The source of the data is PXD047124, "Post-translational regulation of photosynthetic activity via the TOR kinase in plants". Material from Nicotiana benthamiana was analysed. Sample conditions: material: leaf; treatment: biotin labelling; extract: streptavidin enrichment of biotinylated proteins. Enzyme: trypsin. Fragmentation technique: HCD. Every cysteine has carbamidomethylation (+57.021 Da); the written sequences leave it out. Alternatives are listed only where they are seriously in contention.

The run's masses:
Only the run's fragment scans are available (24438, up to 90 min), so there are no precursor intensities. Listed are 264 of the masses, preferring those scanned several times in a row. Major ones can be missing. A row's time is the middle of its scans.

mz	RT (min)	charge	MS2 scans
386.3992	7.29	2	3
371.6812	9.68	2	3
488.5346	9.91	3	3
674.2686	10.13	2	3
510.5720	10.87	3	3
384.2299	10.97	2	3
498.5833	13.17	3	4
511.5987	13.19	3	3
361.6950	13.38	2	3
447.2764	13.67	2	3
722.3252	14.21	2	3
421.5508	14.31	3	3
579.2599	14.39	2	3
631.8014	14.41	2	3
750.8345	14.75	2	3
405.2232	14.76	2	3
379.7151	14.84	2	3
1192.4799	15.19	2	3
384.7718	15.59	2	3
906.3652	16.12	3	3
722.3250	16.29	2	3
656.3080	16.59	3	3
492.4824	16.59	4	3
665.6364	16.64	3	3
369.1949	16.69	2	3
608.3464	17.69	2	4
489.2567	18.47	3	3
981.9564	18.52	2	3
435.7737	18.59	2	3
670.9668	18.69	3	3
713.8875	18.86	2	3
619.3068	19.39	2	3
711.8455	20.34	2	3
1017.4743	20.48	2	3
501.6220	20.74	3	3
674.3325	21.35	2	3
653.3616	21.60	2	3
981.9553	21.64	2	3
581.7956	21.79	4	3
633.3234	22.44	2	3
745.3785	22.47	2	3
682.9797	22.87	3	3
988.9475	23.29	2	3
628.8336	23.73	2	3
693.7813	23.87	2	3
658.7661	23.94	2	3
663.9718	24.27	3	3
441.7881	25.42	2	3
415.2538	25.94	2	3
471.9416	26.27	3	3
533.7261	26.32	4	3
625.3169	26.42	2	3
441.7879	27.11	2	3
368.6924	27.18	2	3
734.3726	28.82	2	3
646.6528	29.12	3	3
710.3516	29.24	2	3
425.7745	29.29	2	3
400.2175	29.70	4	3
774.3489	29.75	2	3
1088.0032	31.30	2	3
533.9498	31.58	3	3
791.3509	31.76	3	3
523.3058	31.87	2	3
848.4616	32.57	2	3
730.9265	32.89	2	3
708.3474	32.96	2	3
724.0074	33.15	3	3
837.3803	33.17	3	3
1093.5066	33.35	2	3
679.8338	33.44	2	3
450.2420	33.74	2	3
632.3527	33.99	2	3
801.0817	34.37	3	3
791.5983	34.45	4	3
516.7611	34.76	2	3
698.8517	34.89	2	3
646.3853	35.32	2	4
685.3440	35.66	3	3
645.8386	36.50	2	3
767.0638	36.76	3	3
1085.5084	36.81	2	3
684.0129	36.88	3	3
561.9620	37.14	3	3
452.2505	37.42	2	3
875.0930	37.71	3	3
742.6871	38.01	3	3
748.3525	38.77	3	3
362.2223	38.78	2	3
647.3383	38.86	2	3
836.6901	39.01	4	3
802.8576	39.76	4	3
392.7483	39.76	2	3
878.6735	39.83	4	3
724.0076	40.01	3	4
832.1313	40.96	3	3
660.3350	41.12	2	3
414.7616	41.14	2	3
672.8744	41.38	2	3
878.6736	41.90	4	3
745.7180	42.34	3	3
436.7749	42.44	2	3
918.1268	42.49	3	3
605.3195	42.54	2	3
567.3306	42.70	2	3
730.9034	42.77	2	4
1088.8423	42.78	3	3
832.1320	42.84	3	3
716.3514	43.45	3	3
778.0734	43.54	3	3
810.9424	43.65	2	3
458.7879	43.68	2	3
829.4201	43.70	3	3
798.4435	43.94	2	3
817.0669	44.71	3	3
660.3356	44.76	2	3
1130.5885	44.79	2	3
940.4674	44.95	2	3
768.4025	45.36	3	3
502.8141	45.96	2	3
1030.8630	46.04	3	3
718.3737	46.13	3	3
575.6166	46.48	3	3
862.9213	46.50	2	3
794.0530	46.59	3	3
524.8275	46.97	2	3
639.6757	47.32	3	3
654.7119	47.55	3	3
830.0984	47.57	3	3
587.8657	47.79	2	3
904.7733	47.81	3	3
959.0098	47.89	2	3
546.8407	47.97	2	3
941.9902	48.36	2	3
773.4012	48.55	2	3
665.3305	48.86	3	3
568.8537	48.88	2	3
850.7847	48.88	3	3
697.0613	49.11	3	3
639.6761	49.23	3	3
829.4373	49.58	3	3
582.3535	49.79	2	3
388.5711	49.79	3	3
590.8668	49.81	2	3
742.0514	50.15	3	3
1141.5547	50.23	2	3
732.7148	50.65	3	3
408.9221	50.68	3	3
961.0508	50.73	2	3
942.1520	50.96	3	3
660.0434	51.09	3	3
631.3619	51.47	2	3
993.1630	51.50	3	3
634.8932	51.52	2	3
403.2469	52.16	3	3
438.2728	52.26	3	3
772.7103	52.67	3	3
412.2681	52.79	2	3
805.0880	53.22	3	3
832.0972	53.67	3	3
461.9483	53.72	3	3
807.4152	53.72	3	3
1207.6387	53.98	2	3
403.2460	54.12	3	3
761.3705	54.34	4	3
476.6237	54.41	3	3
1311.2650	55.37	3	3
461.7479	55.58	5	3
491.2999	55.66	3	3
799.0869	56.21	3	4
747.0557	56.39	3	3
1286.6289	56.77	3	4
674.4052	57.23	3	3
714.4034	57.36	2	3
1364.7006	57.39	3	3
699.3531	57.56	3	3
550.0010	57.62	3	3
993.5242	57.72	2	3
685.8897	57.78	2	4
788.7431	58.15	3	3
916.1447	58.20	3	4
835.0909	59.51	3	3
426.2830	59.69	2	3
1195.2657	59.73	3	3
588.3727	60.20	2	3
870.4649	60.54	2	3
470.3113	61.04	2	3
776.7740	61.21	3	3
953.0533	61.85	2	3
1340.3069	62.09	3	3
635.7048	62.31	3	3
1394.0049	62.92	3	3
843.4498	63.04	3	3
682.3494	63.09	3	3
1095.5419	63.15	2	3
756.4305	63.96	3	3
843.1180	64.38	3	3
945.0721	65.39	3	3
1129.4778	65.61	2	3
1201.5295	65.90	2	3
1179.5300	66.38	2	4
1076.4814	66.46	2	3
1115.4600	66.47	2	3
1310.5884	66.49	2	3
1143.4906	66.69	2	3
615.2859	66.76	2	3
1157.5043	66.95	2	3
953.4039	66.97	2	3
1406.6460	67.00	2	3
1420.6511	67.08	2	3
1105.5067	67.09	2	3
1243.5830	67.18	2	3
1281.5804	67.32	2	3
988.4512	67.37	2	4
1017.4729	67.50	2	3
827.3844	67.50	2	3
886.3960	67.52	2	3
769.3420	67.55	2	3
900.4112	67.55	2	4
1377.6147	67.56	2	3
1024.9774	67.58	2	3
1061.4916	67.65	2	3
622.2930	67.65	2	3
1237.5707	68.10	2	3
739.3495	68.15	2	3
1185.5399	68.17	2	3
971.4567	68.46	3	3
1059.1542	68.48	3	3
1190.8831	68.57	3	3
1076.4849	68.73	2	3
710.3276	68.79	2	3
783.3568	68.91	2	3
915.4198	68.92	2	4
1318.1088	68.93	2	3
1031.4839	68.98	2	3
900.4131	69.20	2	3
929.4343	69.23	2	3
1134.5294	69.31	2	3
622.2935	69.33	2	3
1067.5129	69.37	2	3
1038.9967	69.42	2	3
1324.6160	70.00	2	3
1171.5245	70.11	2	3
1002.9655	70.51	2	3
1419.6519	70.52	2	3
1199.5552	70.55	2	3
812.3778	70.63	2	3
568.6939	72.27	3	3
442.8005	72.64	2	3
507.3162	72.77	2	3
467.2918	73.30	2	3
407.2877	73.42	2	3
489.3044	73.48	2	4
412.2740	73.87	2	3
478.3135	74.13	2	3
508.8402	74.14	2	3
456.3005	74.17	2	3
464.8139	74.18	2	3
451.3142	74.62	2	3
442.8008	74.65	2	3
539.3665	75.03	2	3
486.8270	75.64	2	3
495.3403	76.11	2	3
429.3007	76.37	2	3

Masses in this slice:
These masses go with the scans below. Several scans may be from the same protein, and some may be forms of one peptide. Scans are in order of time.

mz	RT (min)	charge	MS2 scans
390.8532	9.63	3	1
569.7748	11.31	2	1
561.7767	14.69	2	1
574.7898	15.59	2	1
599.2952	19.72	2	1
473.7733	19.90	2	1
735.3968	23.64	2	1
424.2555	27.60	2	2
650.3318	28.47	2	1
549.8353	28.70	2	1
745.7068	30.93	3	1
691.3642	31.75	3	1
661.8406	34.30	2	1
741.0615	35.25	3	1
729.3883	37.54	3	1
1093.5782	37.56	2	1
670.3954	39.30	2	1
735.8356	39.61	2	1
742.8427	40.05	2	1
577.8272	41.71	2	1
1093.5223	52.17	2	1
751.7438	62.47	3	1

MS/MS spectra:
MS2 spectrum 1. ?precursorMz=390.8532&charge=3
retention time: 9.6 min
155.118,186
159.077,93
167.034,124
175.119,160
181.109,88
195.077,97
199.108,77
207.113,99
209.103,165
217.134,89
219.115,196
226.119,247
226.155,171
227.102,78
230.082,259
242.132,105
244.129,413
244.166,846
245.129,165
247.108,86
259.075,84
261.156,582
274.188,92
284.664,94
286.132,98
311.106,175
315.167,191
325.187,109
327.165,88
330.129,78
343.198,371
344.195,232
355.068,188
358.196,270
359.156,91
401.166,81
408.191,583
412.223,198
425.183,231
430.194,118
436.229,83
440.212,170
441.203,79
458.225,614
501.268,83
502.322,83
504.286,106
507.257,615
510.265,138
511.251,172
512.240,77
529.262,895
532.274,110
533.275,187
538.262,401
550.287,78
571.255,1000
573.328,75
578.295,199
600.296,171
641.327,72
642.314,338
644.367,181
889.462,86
Fragment assignments:
261.156: y2
408.191: y3
571.255: y4
286.132: y4^2
244.129: b2
343.198: b3
458.225: b4
529.262: b5
600.296: b6
344.195: y3-CH4SO
507.257: y4-CH4SO
578.295: y5-CH4SO
226.119: b2-H2O
227.102: b2-NH3
325.187: b3-H2O
440.212: b4-H2O
441.203: b4-NH3
511.251: b5-H2O
512.240: b5-NH3
501.268: a5
311.106: internal-YM[+15.9949]
330.129: internal-DVD
401.166: internal-DVDA
Proposed sequence: KDVDAAYM[+15.9949]NK
Confidence in the match: 99%

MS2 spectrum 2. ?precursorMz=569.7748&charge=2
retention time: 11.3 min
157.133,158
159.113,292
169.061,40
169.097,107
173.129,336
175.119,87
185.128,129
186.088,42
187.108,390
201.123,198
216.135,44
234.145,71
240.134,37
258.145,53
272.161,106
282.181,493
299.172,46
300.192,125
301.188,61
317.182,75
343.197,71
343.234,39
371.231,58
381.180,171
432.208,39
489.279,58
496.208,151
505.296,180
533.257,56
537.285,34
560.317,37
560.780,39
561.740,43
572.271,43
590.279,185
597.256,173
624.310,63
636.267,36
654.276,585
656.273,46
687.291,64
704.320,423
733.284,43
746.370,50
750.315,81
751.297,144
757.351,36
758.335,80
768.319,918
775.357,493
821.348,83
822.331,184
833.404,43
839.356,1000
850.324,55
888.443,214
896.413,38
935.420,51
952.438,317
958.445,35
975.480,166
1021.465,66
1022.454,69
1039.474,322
Fragment assignments:
234.145: y2
381.180: y3
496.208: y4
597.256: y5
654.276: y6
768.319: y7
839.356: y8
952.438: y9
1039.474: y10
187.108: b2
300.192: b3
371.231: b4
216.135: y2-H2O
317.182: y3-CH4SO
432.208: y4-CH4SO
533.257: y5-CH4SO
590.279: y6-CH4SO
636.267: y6-H2O
704.320: y7-CH4SO
750.315: y7-H2O
751.297: y7-NH3
775.357: y8-CH4SO
821.348: y8-H2O
822.331: y8-NH3
888.443: y9-CH4SO
935.420: y9-NH3
975.480: y10-CH4SO
1021.465: y10-H2O
1022.454: y10-NH3
169.097: b2-H2O
282.181: b3-H2O
159.113: a2
343.234: a4
157.133: internal-LA-CO
173.129: internal-SL-CO
185.128: internal-LA
186.088: internal-AN
201.123: internal-SL
272.161: internal-SLA
299.172: internal-LAN
Proposed sequence: VSLANGTDM[+15.9949]SK
Confidence in the match: 99%

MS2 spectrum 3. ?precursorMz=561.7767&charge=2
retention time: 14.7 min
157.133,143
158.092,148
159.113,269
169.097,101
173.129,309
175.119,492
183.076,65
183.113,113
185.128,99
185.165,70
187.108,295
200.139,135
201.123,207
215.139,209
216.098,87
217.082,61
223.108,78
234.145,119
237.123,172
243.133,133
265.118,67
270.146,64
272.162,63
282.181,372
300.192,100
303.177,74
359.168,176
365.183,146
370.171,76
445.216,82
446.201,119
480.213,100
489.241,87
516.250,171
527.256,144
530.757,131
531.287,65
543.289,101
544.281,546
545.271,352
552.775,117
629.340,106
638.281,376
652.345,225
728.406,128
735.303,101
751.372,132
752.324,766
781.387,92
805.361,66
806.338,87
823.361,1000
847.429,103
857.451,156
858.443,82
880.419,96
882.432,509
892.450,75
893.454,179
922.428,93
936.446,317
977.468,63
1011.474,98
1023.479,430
Compared with scan 2, the neutral mass is about 16.00 Da lighter. Recurring here: that scan's b2, b3 and y2. Shifted by that mass: scan 2's y3 to 365.183, y4 to 480.213, y6 to 638.281, y7 to 752.324, y8 to 823.361.
Fragment assignments:
234.145: y2
365.183: y3
480.213: y4
638.281: y6
752.324: y7
823.361: y8
936.446: y9
1023.479: y10
187.108: b2
300.192: b3
735.303: y7-NH3
806.338: y8-NH3
169.097: b2-H2O
282.181: b3-H2O
159.113: a2
552.775: p-H2O^2
157.133: internal-LA-CO
173.129: internal-SL-CO
183.113: internal-SL-H2O
185.128: internal-LA
201.123: internal-SL
217.082: internal-TD
272.162: internal-SLA
Proposed sequence: VSLANGTDMSK
Confidence in the match: 99%

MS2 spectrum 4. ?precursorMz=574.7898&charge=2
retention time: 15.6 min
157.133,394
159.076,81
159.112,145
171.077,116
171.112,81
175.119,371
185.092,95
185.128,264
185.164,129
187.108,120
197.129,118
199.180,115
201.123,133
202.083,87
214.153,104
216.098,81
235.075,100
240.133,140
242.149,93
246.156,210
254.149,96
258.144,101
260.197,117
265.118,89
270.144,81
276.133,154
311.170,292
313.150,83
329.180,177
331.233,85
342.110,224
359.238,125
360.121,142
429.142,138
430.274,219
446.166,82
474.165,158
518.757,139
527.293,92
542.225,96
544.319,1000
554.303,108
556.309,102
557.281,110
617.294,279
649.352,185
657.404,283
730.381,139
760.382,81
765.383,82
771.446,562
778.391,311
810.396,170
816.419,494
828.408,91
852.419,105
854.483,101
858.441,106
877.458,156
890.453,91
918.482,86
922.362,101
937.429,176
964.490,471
Fragment assignments:
175.119: y1
246.156: y2
359.238: y3
430.274: y4
544.319: y5
657.404: y6
771.446: y7
918.482: y8
527.293: y5-NH3
854.483: y8-CH4SO
360.121: b3-H2O
474.165: b4-H2O
Proposed sequence: ETM[+15.9949]NINALAR
Confidence in the match: 99%

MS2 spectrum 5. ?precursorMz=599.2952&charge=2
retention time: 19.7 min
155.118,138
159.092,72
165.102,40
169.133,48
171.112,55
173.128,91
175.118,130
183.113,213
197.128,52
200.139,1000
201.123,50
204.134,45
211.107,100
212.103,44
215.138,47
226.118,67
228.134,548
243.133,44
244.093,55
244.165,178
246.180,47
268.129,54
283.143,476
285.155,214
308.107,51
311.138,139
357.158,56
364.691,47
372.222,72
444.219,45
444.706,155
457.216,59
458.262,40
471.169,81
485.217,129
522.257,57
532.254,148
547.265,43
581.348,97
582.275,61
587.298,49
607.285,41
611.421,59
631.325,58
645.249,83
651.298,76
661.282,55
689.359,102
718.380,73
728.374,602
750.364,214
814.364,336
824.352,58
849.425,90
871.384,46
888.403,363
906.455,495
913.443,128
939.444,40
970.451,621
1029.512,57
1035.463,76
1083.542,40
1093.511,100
Fragment assignments:
246.180: y2
522.257: y4
651.298: y5
814.364: y6
913.443: y7
457.216: y7^2
970.451: y8
1083.542: y9
228.134: b2
285.155: b3
458.262: y4-CH4SO
587.298: y5-CH4SO
750.364: y6-CH4SO
906.455: y8-CH4SO
211.107: b2-NH3
268.129: b3-NH3
888.403: b8-CH4SO
200.139: a2
Proposed sequence: NLGVYEM[+15.9949]EVK
Confidence in the match: 99%

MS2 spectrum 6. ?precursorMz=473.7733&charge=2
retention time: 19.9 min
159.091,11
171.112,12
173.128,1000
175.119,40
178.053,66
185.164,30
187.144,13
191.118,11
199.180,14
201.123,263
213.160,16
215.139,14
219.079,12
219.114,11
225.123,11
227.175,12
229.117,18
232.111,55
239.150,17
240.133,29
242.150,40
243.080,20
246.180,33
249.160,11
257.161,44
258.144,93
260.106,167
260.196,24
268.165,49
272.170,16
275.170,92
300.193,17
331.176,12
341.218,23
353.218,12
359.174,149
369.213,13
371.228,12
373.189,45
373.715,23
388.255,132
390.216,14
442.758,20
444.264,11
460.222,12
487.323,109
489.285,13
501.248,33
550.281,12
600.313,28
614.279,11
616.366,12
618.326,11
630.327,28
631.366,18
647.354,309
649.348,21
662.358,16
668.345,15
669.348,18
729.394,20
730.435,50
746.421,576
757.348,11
Fragment assignments:
275.170: y2
388.255: y3
487.323: y4
647.354: y5
746.421: y6
373.715: y6^2
201.123: b2
300.193: b3
460.222: b4
257.161: y2-H2O
258.144: y2-NH3
371.228: y3-NH3
630.327: y5-NH3
729.394: y6-NH3
173.128: a2
185.164: internal-IV-CO
213.160: internal-IV
232.111: internal-VC-CO
242.150: internal-LQ
260.106: internal-VC
341.218: internal-VLQ
359.174: internal-VCV
373.189: internal-IVC
501.248: internal-CVLQ
Proposed sequence: SIVCVLQK
Confidence in the match: 99%

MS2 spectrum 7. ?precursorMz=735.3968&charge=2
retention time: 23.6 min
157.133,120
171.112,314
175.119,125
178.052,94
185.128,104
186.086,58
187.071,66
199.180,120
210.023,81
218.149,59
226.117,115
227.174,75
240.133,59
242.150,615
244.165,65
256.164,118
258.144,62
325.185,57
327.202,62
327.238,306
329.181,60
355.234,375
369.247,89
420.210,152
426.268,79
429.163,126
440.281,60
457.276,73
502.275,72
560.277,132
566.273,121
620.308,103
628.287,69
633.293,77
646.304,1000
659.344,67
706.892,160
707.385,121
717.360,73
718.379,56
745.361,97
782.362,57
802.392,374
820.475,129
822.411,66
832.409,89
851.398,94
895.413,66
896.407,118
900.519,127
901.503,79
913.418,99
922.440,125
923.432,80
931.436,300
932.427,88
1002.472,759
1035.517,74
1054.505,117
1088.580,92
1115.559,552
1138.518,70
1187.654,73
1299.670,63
Fragment assignments:
218.149: y2
420.210: y4
646.304: y6
802.392: y8
931.436: y9
1002.472: y10
1115.559: y11
1299.670: y13
171.112: b2
242.150: b3
355.234: b4
628.287: y6-H2O
913.418: y9-H2O
327.238: a4
157.133: internal-AI-CO
185.128: internal-AI
187.071: internal-EG
199.180: internal-II-CO
227.174: internal-II
256.164: internal-AAI
369.247: internal-AAII
429.163: internal-PESD
Proposed sequence: VAAIIAEGVPESDAK
Confidence in the match: 99%

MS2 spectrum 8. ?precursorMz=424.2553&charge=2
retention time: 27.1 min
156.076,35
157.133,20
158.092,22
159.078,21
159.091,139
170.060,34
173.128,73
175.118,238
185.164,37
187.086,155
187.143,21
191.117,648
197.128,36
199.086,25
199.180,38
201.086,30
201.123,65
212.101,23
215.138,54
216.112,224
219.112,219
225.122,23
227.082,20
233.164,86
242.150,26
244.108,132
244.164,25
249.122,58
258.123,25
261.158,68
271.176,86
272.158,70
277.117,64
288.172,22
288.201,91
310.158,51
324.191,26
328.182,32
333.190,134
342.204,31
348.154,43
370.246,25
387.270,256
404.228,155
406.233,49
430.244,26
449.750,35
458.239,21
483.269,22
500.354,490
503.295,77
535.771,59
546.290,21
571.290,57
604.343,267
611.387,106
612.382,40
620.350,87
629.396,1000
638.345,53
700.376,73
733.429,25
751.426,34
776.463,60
Fragment assignments:
175.118: y1
288.201: y2
387.270: y3
500.354: y4
629.396: y5
776.463: y6
219.112: b2
348.154: b3
158.092: y1-NH3
271.176: y2-NH3
370.246: y3-NH3
611.387: y5-H2O
191.117: a2
249.122: internal-FE-CO
277.117: internal-FE
324.191: internal-EIV-H2O
342.204: internal-EIV
Proposed sequence: AFEIVIR
Confidence in the match: 98%

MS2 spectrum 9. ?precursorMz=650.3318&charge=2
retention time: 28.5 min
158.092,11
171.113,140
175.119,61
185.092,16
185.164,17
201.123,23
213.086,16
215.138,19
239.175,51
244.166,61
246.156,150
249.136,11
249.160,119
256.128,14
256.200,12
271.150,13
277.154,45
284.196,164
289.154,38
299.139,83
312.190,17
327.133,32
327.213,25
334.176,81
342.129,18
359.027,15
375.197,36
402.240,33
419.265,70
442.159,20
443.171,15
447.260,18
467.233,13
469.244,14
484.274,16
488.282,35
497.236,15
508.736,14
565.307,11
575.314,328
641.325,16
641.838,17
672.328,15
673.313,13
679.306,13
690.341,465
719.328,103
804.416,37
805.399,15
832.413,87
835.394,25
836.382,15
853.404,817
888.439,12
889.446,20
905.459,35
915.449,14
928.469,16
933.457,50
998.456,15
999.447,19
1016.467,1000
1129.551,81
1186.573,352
Fragment assignments:
175.119: y1
246.156: y2
375.197: y3
488.282: y4
575.314: y5
690.341: y6
853.404: y7
1016.467: y8
508.736: y8^2
1129.551: y9
1186.573: y10
171.113: b2
284.196: b3
447.260: b4
158.092: y1-NH3
672.328: y6-H2O
673.313: y6-NH3
835.394: y7-H2O
836.382: y7-NH3
998.456: y8-H2O
999.447: y8-NH3
256.200: a3
419.265: a4
641.325: p-H2O^2
201.123: internal-SI
249.160: internal-IY-CO
277.154: internal-IY
299.139: internal-YY-CO
327.133: internal-YY
334.176: internal-GIY
442.159: internal-YYD
497.236: internal-GIYY
Proposed sequence: IGIYYDSIEAR
Confidence in the match: 99%

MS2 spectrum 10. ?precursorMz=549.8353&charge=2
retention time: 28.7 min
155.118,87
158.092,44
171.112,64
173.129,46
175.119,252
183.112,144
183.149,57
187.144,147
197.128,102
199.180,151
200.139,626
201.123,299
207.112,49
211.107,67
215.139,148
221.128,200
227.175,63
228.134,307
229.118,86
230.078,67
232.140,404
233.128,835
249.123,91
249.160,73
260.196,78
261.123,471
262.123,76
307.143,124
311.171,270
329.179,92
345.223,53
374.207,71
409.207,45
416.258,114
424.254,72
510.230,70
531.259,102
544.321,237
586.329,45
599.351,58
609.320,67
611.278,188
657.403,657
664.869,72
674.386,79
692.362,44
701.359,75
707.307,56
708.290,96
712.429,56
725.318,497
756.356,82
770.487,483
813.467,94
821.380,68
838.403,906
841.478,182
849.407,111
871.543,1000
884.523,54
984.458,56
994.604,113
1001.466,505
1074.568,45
Fragment assignments:
175.119: y1
657.403: y5
770.487: y6
871.543: y7
228.134: b2
329.179: b3
158.092: y1-NH3
211.107: b2-NH3
311.171: b3-H2O
424.254: b4-H2O
200.139: a2
Proposed sequence: INTIKKEPR
Confidence in the match: 95%

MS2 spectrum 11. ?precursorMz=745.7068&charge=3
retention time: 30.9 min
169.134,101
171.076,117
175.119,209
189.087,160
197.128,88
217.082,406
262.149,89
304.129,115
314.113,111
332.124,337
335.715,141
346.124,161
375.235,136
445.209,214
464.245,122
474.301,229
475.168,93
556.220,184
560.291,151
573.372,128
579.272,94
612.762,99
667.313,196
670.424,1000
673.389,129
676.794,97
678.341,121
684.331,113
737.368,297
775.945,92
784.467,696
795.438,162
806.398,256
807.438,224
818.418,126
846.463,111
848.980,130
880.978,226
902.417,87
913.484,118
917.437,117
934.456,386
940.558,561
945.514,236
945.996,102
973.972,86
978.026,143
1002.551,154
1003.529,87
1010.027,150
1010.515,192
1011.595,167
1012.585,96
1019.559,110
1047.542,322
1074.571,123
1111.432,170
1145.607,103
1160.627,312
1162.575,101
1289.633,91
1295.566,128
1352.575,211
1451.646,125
Fragment assignments:
175.119: y1
262.149: y2
375.235: y3
474.301: y4
573.372: y5
670.424: y6
335.715: y6^2
784.467: y7
940.558: y9
1011.595: y10
807.438: y15^2
880.978: y16^2
1010.027: y18^2
217.082: b2
346.124: b3
475.168: b4
1111.432: b9
556.220: b9^2
612.762: b10^2
1295.566: b11
1352.575: b12
676.794: b12^2
1451.646: b13
848.980: y16-CH4SO^2
978.026: y18-CH4SO^2
189.087: a2
169.134: internal-PV-CO
197.128: internal-PV
Proposed sequence: TDEEFGREM[+15.9949]LAGVNPVVISR
Confidence in the match: 99%

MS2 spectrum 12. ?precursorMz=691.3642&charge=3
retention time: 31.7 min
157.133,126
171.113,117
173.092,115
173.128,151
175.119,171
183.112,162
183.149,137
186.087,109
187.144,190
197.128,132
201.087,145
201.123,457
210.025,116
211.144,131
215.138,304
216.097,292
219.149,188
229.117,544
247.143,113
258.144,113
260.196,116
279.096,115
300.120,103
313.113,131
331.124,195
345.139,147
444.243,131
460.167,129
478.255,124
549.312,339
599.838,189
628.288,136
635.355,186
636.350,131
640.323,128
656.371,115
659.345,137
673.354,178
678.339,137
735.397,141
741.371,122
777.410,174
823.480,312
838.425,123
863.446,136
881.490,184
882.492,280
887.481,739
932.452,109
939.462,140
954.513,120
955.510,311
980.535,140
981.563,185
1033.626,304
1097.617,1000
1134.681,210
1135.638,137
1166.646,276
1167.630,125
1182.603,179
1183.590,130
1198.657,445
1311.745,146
Fragment assignments:
260.196: y2
887.481: y7
444.243: y7^2
1097.617: y9
549.312: y9^2
1198.657: y10
599.838: y10^2
1311.745: y11
656.371: y11^2
229.117: b2
823.480: y7-CH4SO
201.123: a2
216.097: internal-SGA
331.124: internal-DSGA
345.139: internal-SGAE
628.288: internal-PHM[+15.9949]FV
741.371: internal-PHM[+15.9949]FVI
Proposed sequence: IDSGAESTITPLPHM[+15.9949]FVIK
Confidence in the match: 90%

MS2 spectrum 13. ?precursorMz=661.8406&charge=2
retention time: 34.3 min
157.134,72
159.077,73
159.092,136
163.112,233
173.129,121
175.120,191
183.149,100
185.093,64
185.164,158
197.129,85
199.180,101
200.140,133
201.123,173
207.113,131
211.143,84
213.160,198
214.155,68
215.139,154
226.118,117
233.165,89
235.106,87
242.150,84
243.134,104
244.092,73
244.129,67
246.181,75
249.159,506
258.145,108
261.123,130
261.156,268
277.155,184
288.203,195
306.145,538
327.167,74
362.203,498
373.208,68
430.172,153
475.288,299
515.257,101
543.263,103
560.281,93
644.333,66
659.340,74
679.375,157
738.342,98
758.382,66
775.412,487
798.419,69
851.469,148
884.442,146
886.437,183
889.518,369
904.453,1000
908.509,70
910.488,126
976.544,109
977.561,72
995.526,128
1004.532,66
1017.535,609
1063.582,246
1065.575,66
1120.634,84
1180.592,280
Fragment assignments:
261.156: y2
362.203: y3
475.288: y4
775.412: y6
904.453: y7
1017.535: y8
1180.592: y9
306.145: b3
244.129: y2-NH3
758.382: y6-NH3
886.437: y7-H2O
197.129: internal-LT-H2O
207.113: internal-AY-CO
215.139: internal-LT
235.106: internal-AY
243.134: internal-LE
244.092: internal-EN
249.159: internal-YL-CO
277.155: internal-YL
430.172: internal-ENW
515.257: internal-NWLT
159.092: W immonium
Proposed sequence: AAYLENWLTNK
Confidence in the match: 99%

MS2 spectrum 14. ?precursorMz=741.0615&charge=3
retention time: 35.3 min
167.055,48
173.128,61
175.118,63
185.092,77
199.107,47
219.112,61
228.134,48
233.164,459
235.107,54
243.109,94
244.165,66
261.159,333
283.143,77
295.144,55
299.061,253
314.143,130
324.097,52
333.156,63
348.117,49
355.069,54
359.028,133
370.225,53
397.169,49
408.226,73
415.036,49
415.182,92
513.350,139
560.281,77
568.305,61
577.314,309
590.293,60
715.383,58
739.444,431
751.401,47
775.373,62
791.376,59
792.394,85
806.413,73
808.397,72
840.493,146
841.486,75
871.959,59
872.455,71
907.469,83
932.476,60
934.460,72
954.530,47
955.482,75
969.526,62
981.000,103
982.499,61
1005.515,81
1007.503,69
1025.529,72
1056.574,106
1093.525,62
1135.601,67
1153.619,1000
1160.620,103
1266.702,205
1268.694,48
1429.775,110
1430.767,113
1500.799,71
Fragment assignments:
513.350: y4
739.444: y6
370.225: y6^2
840.493: y7
969.526: y8
1056.574: y9
1153.619: y10
577.314: y10^2
1266.702: y11
1429.775: y12
715.383: y12^2
1500.799: y13
871.959: y15^2
907.469: y16^2
981.000: y17^2
261.159: b2
408.226: b3
792.394: b7
955.482: b8
1135.601: y10-H2O
568.305: y10-H2O^2
806.413: y14-NH3^2
775.373: b7-NH3
233.164: a2
185.092: internal-PS
199.107: internal-TP
219.112: internal-FA
235.107: internal-AY
243.109: internal-NQ
295.144: internal-FF
314.143: internal-ANQ
333.156: internal-FAN
415.182: internal-PSET
872.455: y15^2+i
1430.767: y12+i
Proposed sequence: IFFANQAYLPSETPEPLRK
Confidence in the match: 99%

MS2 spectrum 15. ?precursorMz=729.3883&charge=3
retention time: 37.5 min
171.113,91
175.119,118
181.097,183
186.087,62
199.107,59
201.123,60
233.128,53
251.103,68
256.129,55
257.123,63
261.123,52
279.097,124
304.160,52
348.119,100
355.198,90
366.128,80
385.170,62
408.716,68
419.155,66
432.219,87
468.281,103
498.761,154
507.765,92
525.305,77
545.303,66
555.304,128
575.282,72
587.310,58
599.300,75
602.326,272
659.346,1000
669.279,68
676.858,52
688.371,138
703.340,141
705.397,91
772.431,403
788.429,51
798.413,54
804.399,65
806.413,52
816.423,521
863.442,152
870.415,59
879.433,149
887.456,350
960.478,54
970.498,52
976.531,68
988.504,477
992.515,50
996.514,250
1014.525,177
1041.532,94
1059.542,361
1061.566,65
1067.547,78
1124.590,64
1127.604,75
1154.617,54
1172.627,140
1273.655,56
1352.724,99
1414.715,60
Fragment assignments:
175.119: y1
304.160: y2
432.219: y3
545.303: y4
602.326: y5
659.346: y6
772.431: y7
887.456: y8
988.504: y9
1059.542: y10
1172.627: y11
468.281: b5
525.305: b6
688.371: b7
816.423: b8
1014.525: b10
1127.604: b11
1414.715: b14
970.498: y9-H2O
1041.532: y10-H2O
1154.617: y11-H2O
1352.724: y13-H2O
676.858: y13-H2O^2
798.413: b8-H2O
996.514: b10-H2O
788.429: a8
171.113: internal-AV
181.097: internal-PT-H2O
199.107: internal-PT
256.129: internal-PSA
355.198: internal-PSAV
575.282: internal-PSAVGY
599.300: internal-PTLATD
Proposed sequence: IPSAVGYQPTLATDLGGLQER
Confidence in the match: 98%

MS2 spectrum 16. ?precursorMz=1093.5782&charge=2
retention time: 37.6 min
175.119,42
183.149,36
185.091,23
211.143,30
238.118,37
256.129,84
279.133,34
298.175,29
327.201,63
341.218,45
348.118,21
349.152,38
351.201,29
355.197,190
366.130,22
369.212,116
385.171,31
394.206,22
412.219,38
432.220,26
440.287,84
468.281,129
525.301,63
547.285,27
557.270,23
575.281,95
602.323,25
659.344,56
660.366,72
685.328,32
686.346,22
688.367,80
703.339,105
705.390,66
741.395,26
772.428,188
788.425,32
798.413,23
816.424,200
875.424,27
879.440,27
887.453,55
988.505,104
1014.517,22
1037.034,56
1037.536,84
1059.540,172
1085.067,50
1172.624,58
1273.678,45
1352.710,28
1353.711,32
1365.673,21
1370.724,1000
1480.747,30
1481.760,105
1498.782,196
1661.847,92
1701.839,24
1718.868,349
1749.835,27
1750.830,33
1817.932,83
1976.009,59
Same neutral mass as scan 15, at another charge and at about the same time. Shared peaks include scan 15's y3, y5, y6, y7, y8, y9, y10 and y11.
Fragment assignments:
175.119: y1
432.220: y3
602.323: y5
659.344: y6
772.428: y7
887.453: y8
988.505: y9
1059.540: y10
1172.624: y11
1273.678: y12
1370.724: y13
1498.782: y14
1661.847: y15
1718.868: y16
1817.932: y17
1976.009: y19
1037.034: y20^2
211.143: b2
298.175: b3
369.212: b4
468.281: b5
525.301: b6
688.367: b7
816.424: b8
1014.517: b10
1352.710: y13-H2O
1353.711: y13-NH3
1481.760: y14-NH3
1701.839: y16-NH3
351.201: b4-H2O
798.413: b8-H2O
183.149: a2
341.218: a4
440.287: a5
660.366: a7
788.425: a8
1085.067: p-NH3^2
185.091: internal-PS
238.118: internal-PSA-H2O
256.129: internal-PSA
349.152: internal-GYQ
355.197: internal-PSAV
412.219: internal-PSAVG
575.281: internal-PSAVGY
1037.536: y20^2+i
Proposed sequence: IPSAVGYQPTLATDLGGLQER
Confidence in the match: 99%

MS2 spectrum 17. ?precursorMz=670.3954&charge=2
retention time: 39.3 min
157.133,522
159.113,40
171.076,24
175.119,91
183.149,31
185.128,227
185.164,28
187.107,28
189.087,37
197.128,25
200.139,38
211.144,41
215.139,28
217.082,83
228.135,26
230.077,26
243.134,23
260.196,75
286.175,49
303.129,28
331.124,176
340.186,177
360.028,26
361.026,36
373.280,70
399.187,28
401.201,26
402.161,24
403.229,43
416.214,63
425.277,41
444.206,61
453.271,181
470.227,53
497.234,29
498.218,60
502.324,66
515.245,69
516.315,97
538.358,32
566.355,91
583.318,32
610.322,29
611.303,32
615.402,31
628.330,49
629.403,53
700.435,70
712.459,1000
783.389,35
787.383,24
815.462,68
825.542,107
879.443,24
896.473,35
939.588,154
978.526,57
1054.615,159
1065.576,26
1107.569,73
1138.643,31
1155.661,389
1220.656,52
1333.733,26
Fragment assignments:
260.196: y2
373.280: y3
502.324: y4
615.402: y5
712.459: y6
825.542: y7
939.588: y8
1054.615: y9
1155.661: y10
185.128: b2
286.175: b3
401.201: b4
515.245: b5
628.330: b6
1138.643: y10-NH3
497.234: b5-H2O
498.218: b5-NH3
610.322: b6-H2O
611.303: b6-NH3
157.133: a2
183.149: internal-IP-CO
189.087: internal-TD-CO
197.128: internal-IT-H2O
200.139: internal-NI-CO
211.144: internal-IP
215.139: internal-IT
217.082: internal-TD
228.135: internal-NI
230.077: internal-DN
243.134: internal-LE
331.124: internal-TDN
340.186: internal-PLE
444.206: internal-ITDN
453.271: internal-IPLE
566.355: internal-PLEIL
Proposed sequence: AITDNIPLEILK
Confidence in the match: 99%

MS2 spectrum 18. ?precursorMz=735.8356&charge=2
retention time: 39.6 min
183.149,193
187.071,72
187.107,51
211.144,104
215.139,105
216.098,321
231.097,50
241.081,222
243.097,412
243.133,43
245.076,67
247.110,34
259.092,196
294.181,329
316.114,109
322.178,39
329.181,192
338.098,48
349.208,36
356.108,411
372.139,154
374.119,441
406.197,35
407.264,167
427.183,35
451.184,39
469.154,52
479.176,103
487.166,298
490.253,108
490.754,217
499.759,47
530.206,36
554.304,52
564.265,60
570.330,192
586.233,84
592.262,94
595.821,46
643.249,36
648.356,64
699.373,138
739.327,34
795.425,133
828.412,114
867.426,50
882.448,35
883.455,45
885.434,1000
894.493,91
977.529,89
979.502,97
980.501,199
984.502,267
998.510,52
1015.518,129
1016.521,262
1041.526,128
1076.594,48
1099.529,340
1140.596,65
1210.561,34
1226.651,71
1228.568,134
Fragment assignments:
294.181: y2
407.264: y3
570.330: y4
699.373: y5
828.412: y6
885.434: y7
984.502: y8
487.166: b4
586.233: b5
406.197: y6-NH3^2
867.426: y7-H2O
469.154: b4-H2O
316.114: internal-GEE
479.176: internal-GEEY
Proposed sequence: [+27.9949]-AEEEVGEEYLFK
Confidence in the match: 85%

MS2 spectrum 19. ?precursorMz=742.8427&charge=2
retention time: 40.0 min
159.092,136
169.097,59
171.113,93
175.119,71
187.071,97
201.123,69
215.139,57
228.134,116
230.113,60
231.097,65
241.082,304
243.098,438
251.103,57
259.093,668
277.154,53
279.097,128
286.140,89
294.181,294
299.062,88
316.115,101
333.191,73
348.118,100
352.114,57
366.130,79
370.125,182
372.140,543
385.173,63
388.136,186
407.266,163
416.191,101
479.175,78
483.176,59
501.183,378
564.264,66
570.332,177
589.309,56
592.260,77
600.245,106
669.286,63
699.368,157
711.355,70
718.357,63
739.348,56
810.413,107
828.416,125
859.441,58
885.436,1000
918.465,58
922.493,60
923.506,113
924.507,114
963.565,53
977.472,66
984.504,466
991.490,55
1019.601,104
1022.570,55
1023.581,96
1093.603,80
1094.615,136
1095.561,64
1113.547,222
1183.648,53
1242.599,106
Against scan 18, the neutral mass is about 14.01 Da heavier. Recurring here: scan 18's y2, y3, y4, y5, y6, y7 and y8. Shifted by that mass: that scan's b4 to 501.183.
Fragment assignments:
294.181: y2
407.266: y3
570.332: y4
699.368: y5
828.416: y6
885.436: y7
984.504: y8
1113.547: y9
1242.599: y10
243.098: b2
372.140: b3
501.183: b4
277.154: y2-NH3
483.176: b4-H2O
187.071: internal-GE
231.097: internal-EE-CO
241.082: internal-EE-H2O
259.093: internal-EE
286.140: internal-EVG
316.115: internal-GEE
370.125: internal-EEE-H2O
388.136: internal-EEE
479.175: internal-GEEY
Proposed sequence: [+42.0106]-AEEEVGEEYLFK
Confidence in the match: 99%

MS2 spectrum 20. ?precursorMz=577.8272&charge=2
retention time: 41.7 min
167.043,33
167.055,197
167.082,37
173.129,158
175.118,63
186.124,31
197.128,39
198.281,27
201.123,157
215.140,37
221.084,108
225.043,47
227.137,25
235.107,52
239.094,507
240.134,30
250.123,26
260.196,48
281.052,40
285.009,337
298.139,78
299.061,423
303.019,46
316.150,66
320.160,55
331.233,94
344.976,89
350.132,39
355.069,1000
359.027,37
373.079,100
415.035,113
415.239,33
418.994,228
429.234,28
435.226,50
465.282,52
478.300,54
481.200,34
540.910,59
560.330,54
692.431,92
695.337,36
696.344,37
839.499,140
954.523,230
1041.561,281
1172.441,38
Fragment assignments:
260.196: y2
331.233: y3
478.300: y4
692.431: y6
839.499: y7
954.523: y8
1041.561: y9
201.123: b2
316.150: b3
298.139: b3-H2O
173.129: a2
320.160: internal-TFA
350.132: internal-SDF
Proposed sequence: LSDFLTFALK
Confidence in the match: 99%

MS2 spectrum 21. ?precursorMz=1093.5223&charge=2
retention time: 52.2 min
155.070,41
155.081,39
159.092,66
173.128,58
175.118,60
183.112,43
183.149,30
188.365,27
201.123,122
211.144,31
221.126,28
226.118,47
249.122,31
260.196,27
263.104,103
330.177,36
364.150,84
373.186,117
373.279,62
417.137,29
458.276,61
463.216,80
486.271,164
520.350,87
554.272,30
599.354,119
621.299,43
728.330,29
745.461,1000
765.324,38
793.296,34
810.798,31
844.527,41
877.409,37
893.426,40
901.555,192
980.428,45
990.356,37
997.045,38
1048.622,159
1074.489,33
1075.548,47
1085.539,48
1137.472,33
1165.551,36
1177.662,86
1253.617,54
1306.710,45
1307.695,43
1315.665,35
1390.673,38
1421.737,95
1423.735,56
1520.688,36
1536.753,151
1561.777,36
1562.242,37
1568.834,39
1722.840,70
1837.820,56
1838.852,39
Fragment assignments:
260.196: y2
373.279: y3
520.350: y4
745.461: y7
844.527: y8
901.555: y9
1048.622: y10
1177.662: y11
1306.710: y12
1421.737: y13
1536.753: y14
1722.840: y15
201.123: b2
463.216: b4
183.112: b2-H2O
330.177: b3-H2O
173.128: a2
155.081: internal-PG
226.118: internal-PGA
249.122: internal-TF
263.104: internal-FD
364.150: internal-TFD
373.186: internal-PGAF
486.271: internal-PGAFI
599.354: internal-PGAFII
159.092: W immonium
Proposed sequence: VTFDWDDEEFGVPGAFIIK isolated at M+1
Confidence in the match: 90%

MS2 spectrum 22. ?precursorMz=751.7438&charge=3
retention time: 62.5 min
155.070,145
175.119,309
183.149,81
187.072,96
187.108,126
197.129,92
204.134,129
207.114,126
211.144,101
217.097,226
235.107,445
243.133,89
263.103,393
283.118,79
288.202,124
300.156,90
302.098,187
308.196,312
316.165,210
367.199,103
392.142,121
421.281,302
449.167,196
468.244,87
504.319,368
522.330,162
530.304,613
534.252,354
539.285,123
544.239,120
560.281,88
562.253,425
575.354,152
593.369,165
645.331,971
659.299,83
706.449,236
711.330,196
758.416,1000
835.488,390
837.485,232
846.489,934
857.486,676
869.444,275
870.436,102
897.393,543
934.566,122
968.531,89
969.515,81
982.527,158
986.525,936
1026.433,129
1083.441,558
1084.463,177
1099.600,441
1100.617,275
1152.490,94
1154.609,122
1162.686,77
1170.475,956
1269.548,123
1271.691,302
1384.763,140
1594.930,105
Fragment assignments:
175.119: y1
288.202: y2
530.304: y4
645.331: y5
758.416: y6
857.486: y7
986.525: y8
1099.600: y9
1271.691: y11
1384.763: y12
1594.930: y14
846.489: y15^2
263.103: b2
392.142: b3
449.167: b4
562.253: b5
659.299: b6
869.444: b8
982.527: b9
1154.609: b11
968.531: y8-H2O
969.515: y8-NH3
837.485: y15-H2O^2
544.239: b5-H2O
235.107: a2
534.252: a5
183.149: internal-LP-CO
187.072: internal-EG
211.144: internal-LP
243.133: internal-LE
300.156: internal-EGL
302.098: internal-DEG
308.196: internal-LPP
421.281: internal-LPPI
522.330: internal-PPILT
593.369: internal-PPILTA
Proposed sequence: FDEGLPPILTALEVLDNQIR
Confidence in the match: 99%
Likely co-fragmented peptide: FSVSGEGEGDATYGK (2+), giving y2 204.134, y3 367.199, y4 468.244, y5 539.285, y7 711.330, y9 897.393, y10 1026.433

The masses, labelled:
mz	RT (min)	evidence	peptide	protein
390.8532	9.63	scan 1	KDVDAAYM[+15.9949]NK	KRT5 of Homo sapiens (or a close relative), a contaminant
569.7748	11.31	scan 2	VSLANGTDM[+15.9949]SK	Ras-related protein RABA5b-like (A0A1U7VCI2)
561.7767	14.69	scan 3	VSLANGTDMSK	Ras-related protein RABA5b-like (A0A1U7VCI2)
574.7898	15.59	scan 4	ETM[+15.9949]NINALAR	9-lox
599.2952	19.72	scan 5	NLGVYEM[+15.9949]EVK	hin1
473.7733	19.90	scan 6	SIVCVLQK	Co-chaperone protein p23 (A0A1U7VU22)
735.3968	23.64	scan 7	VAAIIAEGVPESDAK	a variant or close relative of ATP citrate synthase (A0A1U7XHS1)
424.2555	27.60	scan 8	AFEIVIR	Ras-related protein RABA5b-like (A0A1U7VCI2)
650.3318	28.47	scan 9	IGIYYDSIEAR	hin1
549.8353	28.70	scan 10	INTIKKEPR	non-specific serine/threonine protein kinase (A0A1U7XN90)
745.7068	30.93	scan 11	TDEEFGREM[+15.9949]LAGVNPVVISR	9-lox
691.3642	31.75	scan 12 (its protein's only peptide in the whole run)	IDSGAESTITPLPHM[+15.9949]FVIK	Succinate dehydrogenase [ubiquinone] iron-sulfur subunit, mitochondrial (A0A1U7YF66) (rests on one peptide)
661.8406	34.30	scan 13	AAYLENWLTNK	9-lox
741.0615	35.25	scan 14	IFFANQAYLPSETPEPLRK	9-lox
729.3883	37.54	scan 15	IPSAVGYQPTLATDLGGLQER	ATP synthase subunit beta (A0A1U7W1V5)
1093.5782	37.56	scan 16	IPSAVGYQPTLATDLGGLQER	ATP synthase subunit beta (A0A1U7W1V5)
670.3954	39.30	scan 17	AITDNIPLEILK	9-lox
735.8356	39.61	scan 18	[+27.9949]-AEEEVGEEYLFK	a variant or close relative of Ras-related protein RABA5b-like (A0A1U7VCI2)
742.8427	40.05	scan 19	[+42.0106]-AEEEVGEEYLFK	a variant or close relative of Ras-related protein RABA5b-like (A0A1U7VCI2)
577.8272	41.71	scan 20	LSDFLTFALK	9-lox
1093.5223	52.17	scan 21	VTFDWDDEEFGVPGAFIIK isolated at M+1	9-lox
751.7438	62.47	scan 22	FDEGLPPILTALEVLDNQIR	ATP synthase subunit beta (A0A1U7W1V5)

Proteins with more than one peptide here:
- Scans 2, 3, 8, 18 and 19: 3 peptides of Ras-related protein RABA5b-like (LOC104214674, A0A1U7VCI2, Nicotiana sylvestris) or of its close relatives.
- Scans 4, 11, 13, 14, 17, 20 and 21: 7 peptides of Lipoxygenase (9-lox, R4S2V6, Nicotiana benthamiana). These scans cover residues 75-85, 97-115, 157-175, 271-280, 325-336, 364-383 and 558-567 of its 862 residues.
- Scans 5 and 9: 2 peptides of Harpin inducing protein (hin1, Q9M663, Nicotiana tabacum). These scans cover residues 110-120 and 171-180 of its 229 residues.
- Scans 15, 16 and 22: 2 peptides of ATP synthase subunit beta (LOC104222954, A0A1U7W1V5, Nicotiana sylvestris). These scans cover residues 104-123 and 356-376 of its 560 residues.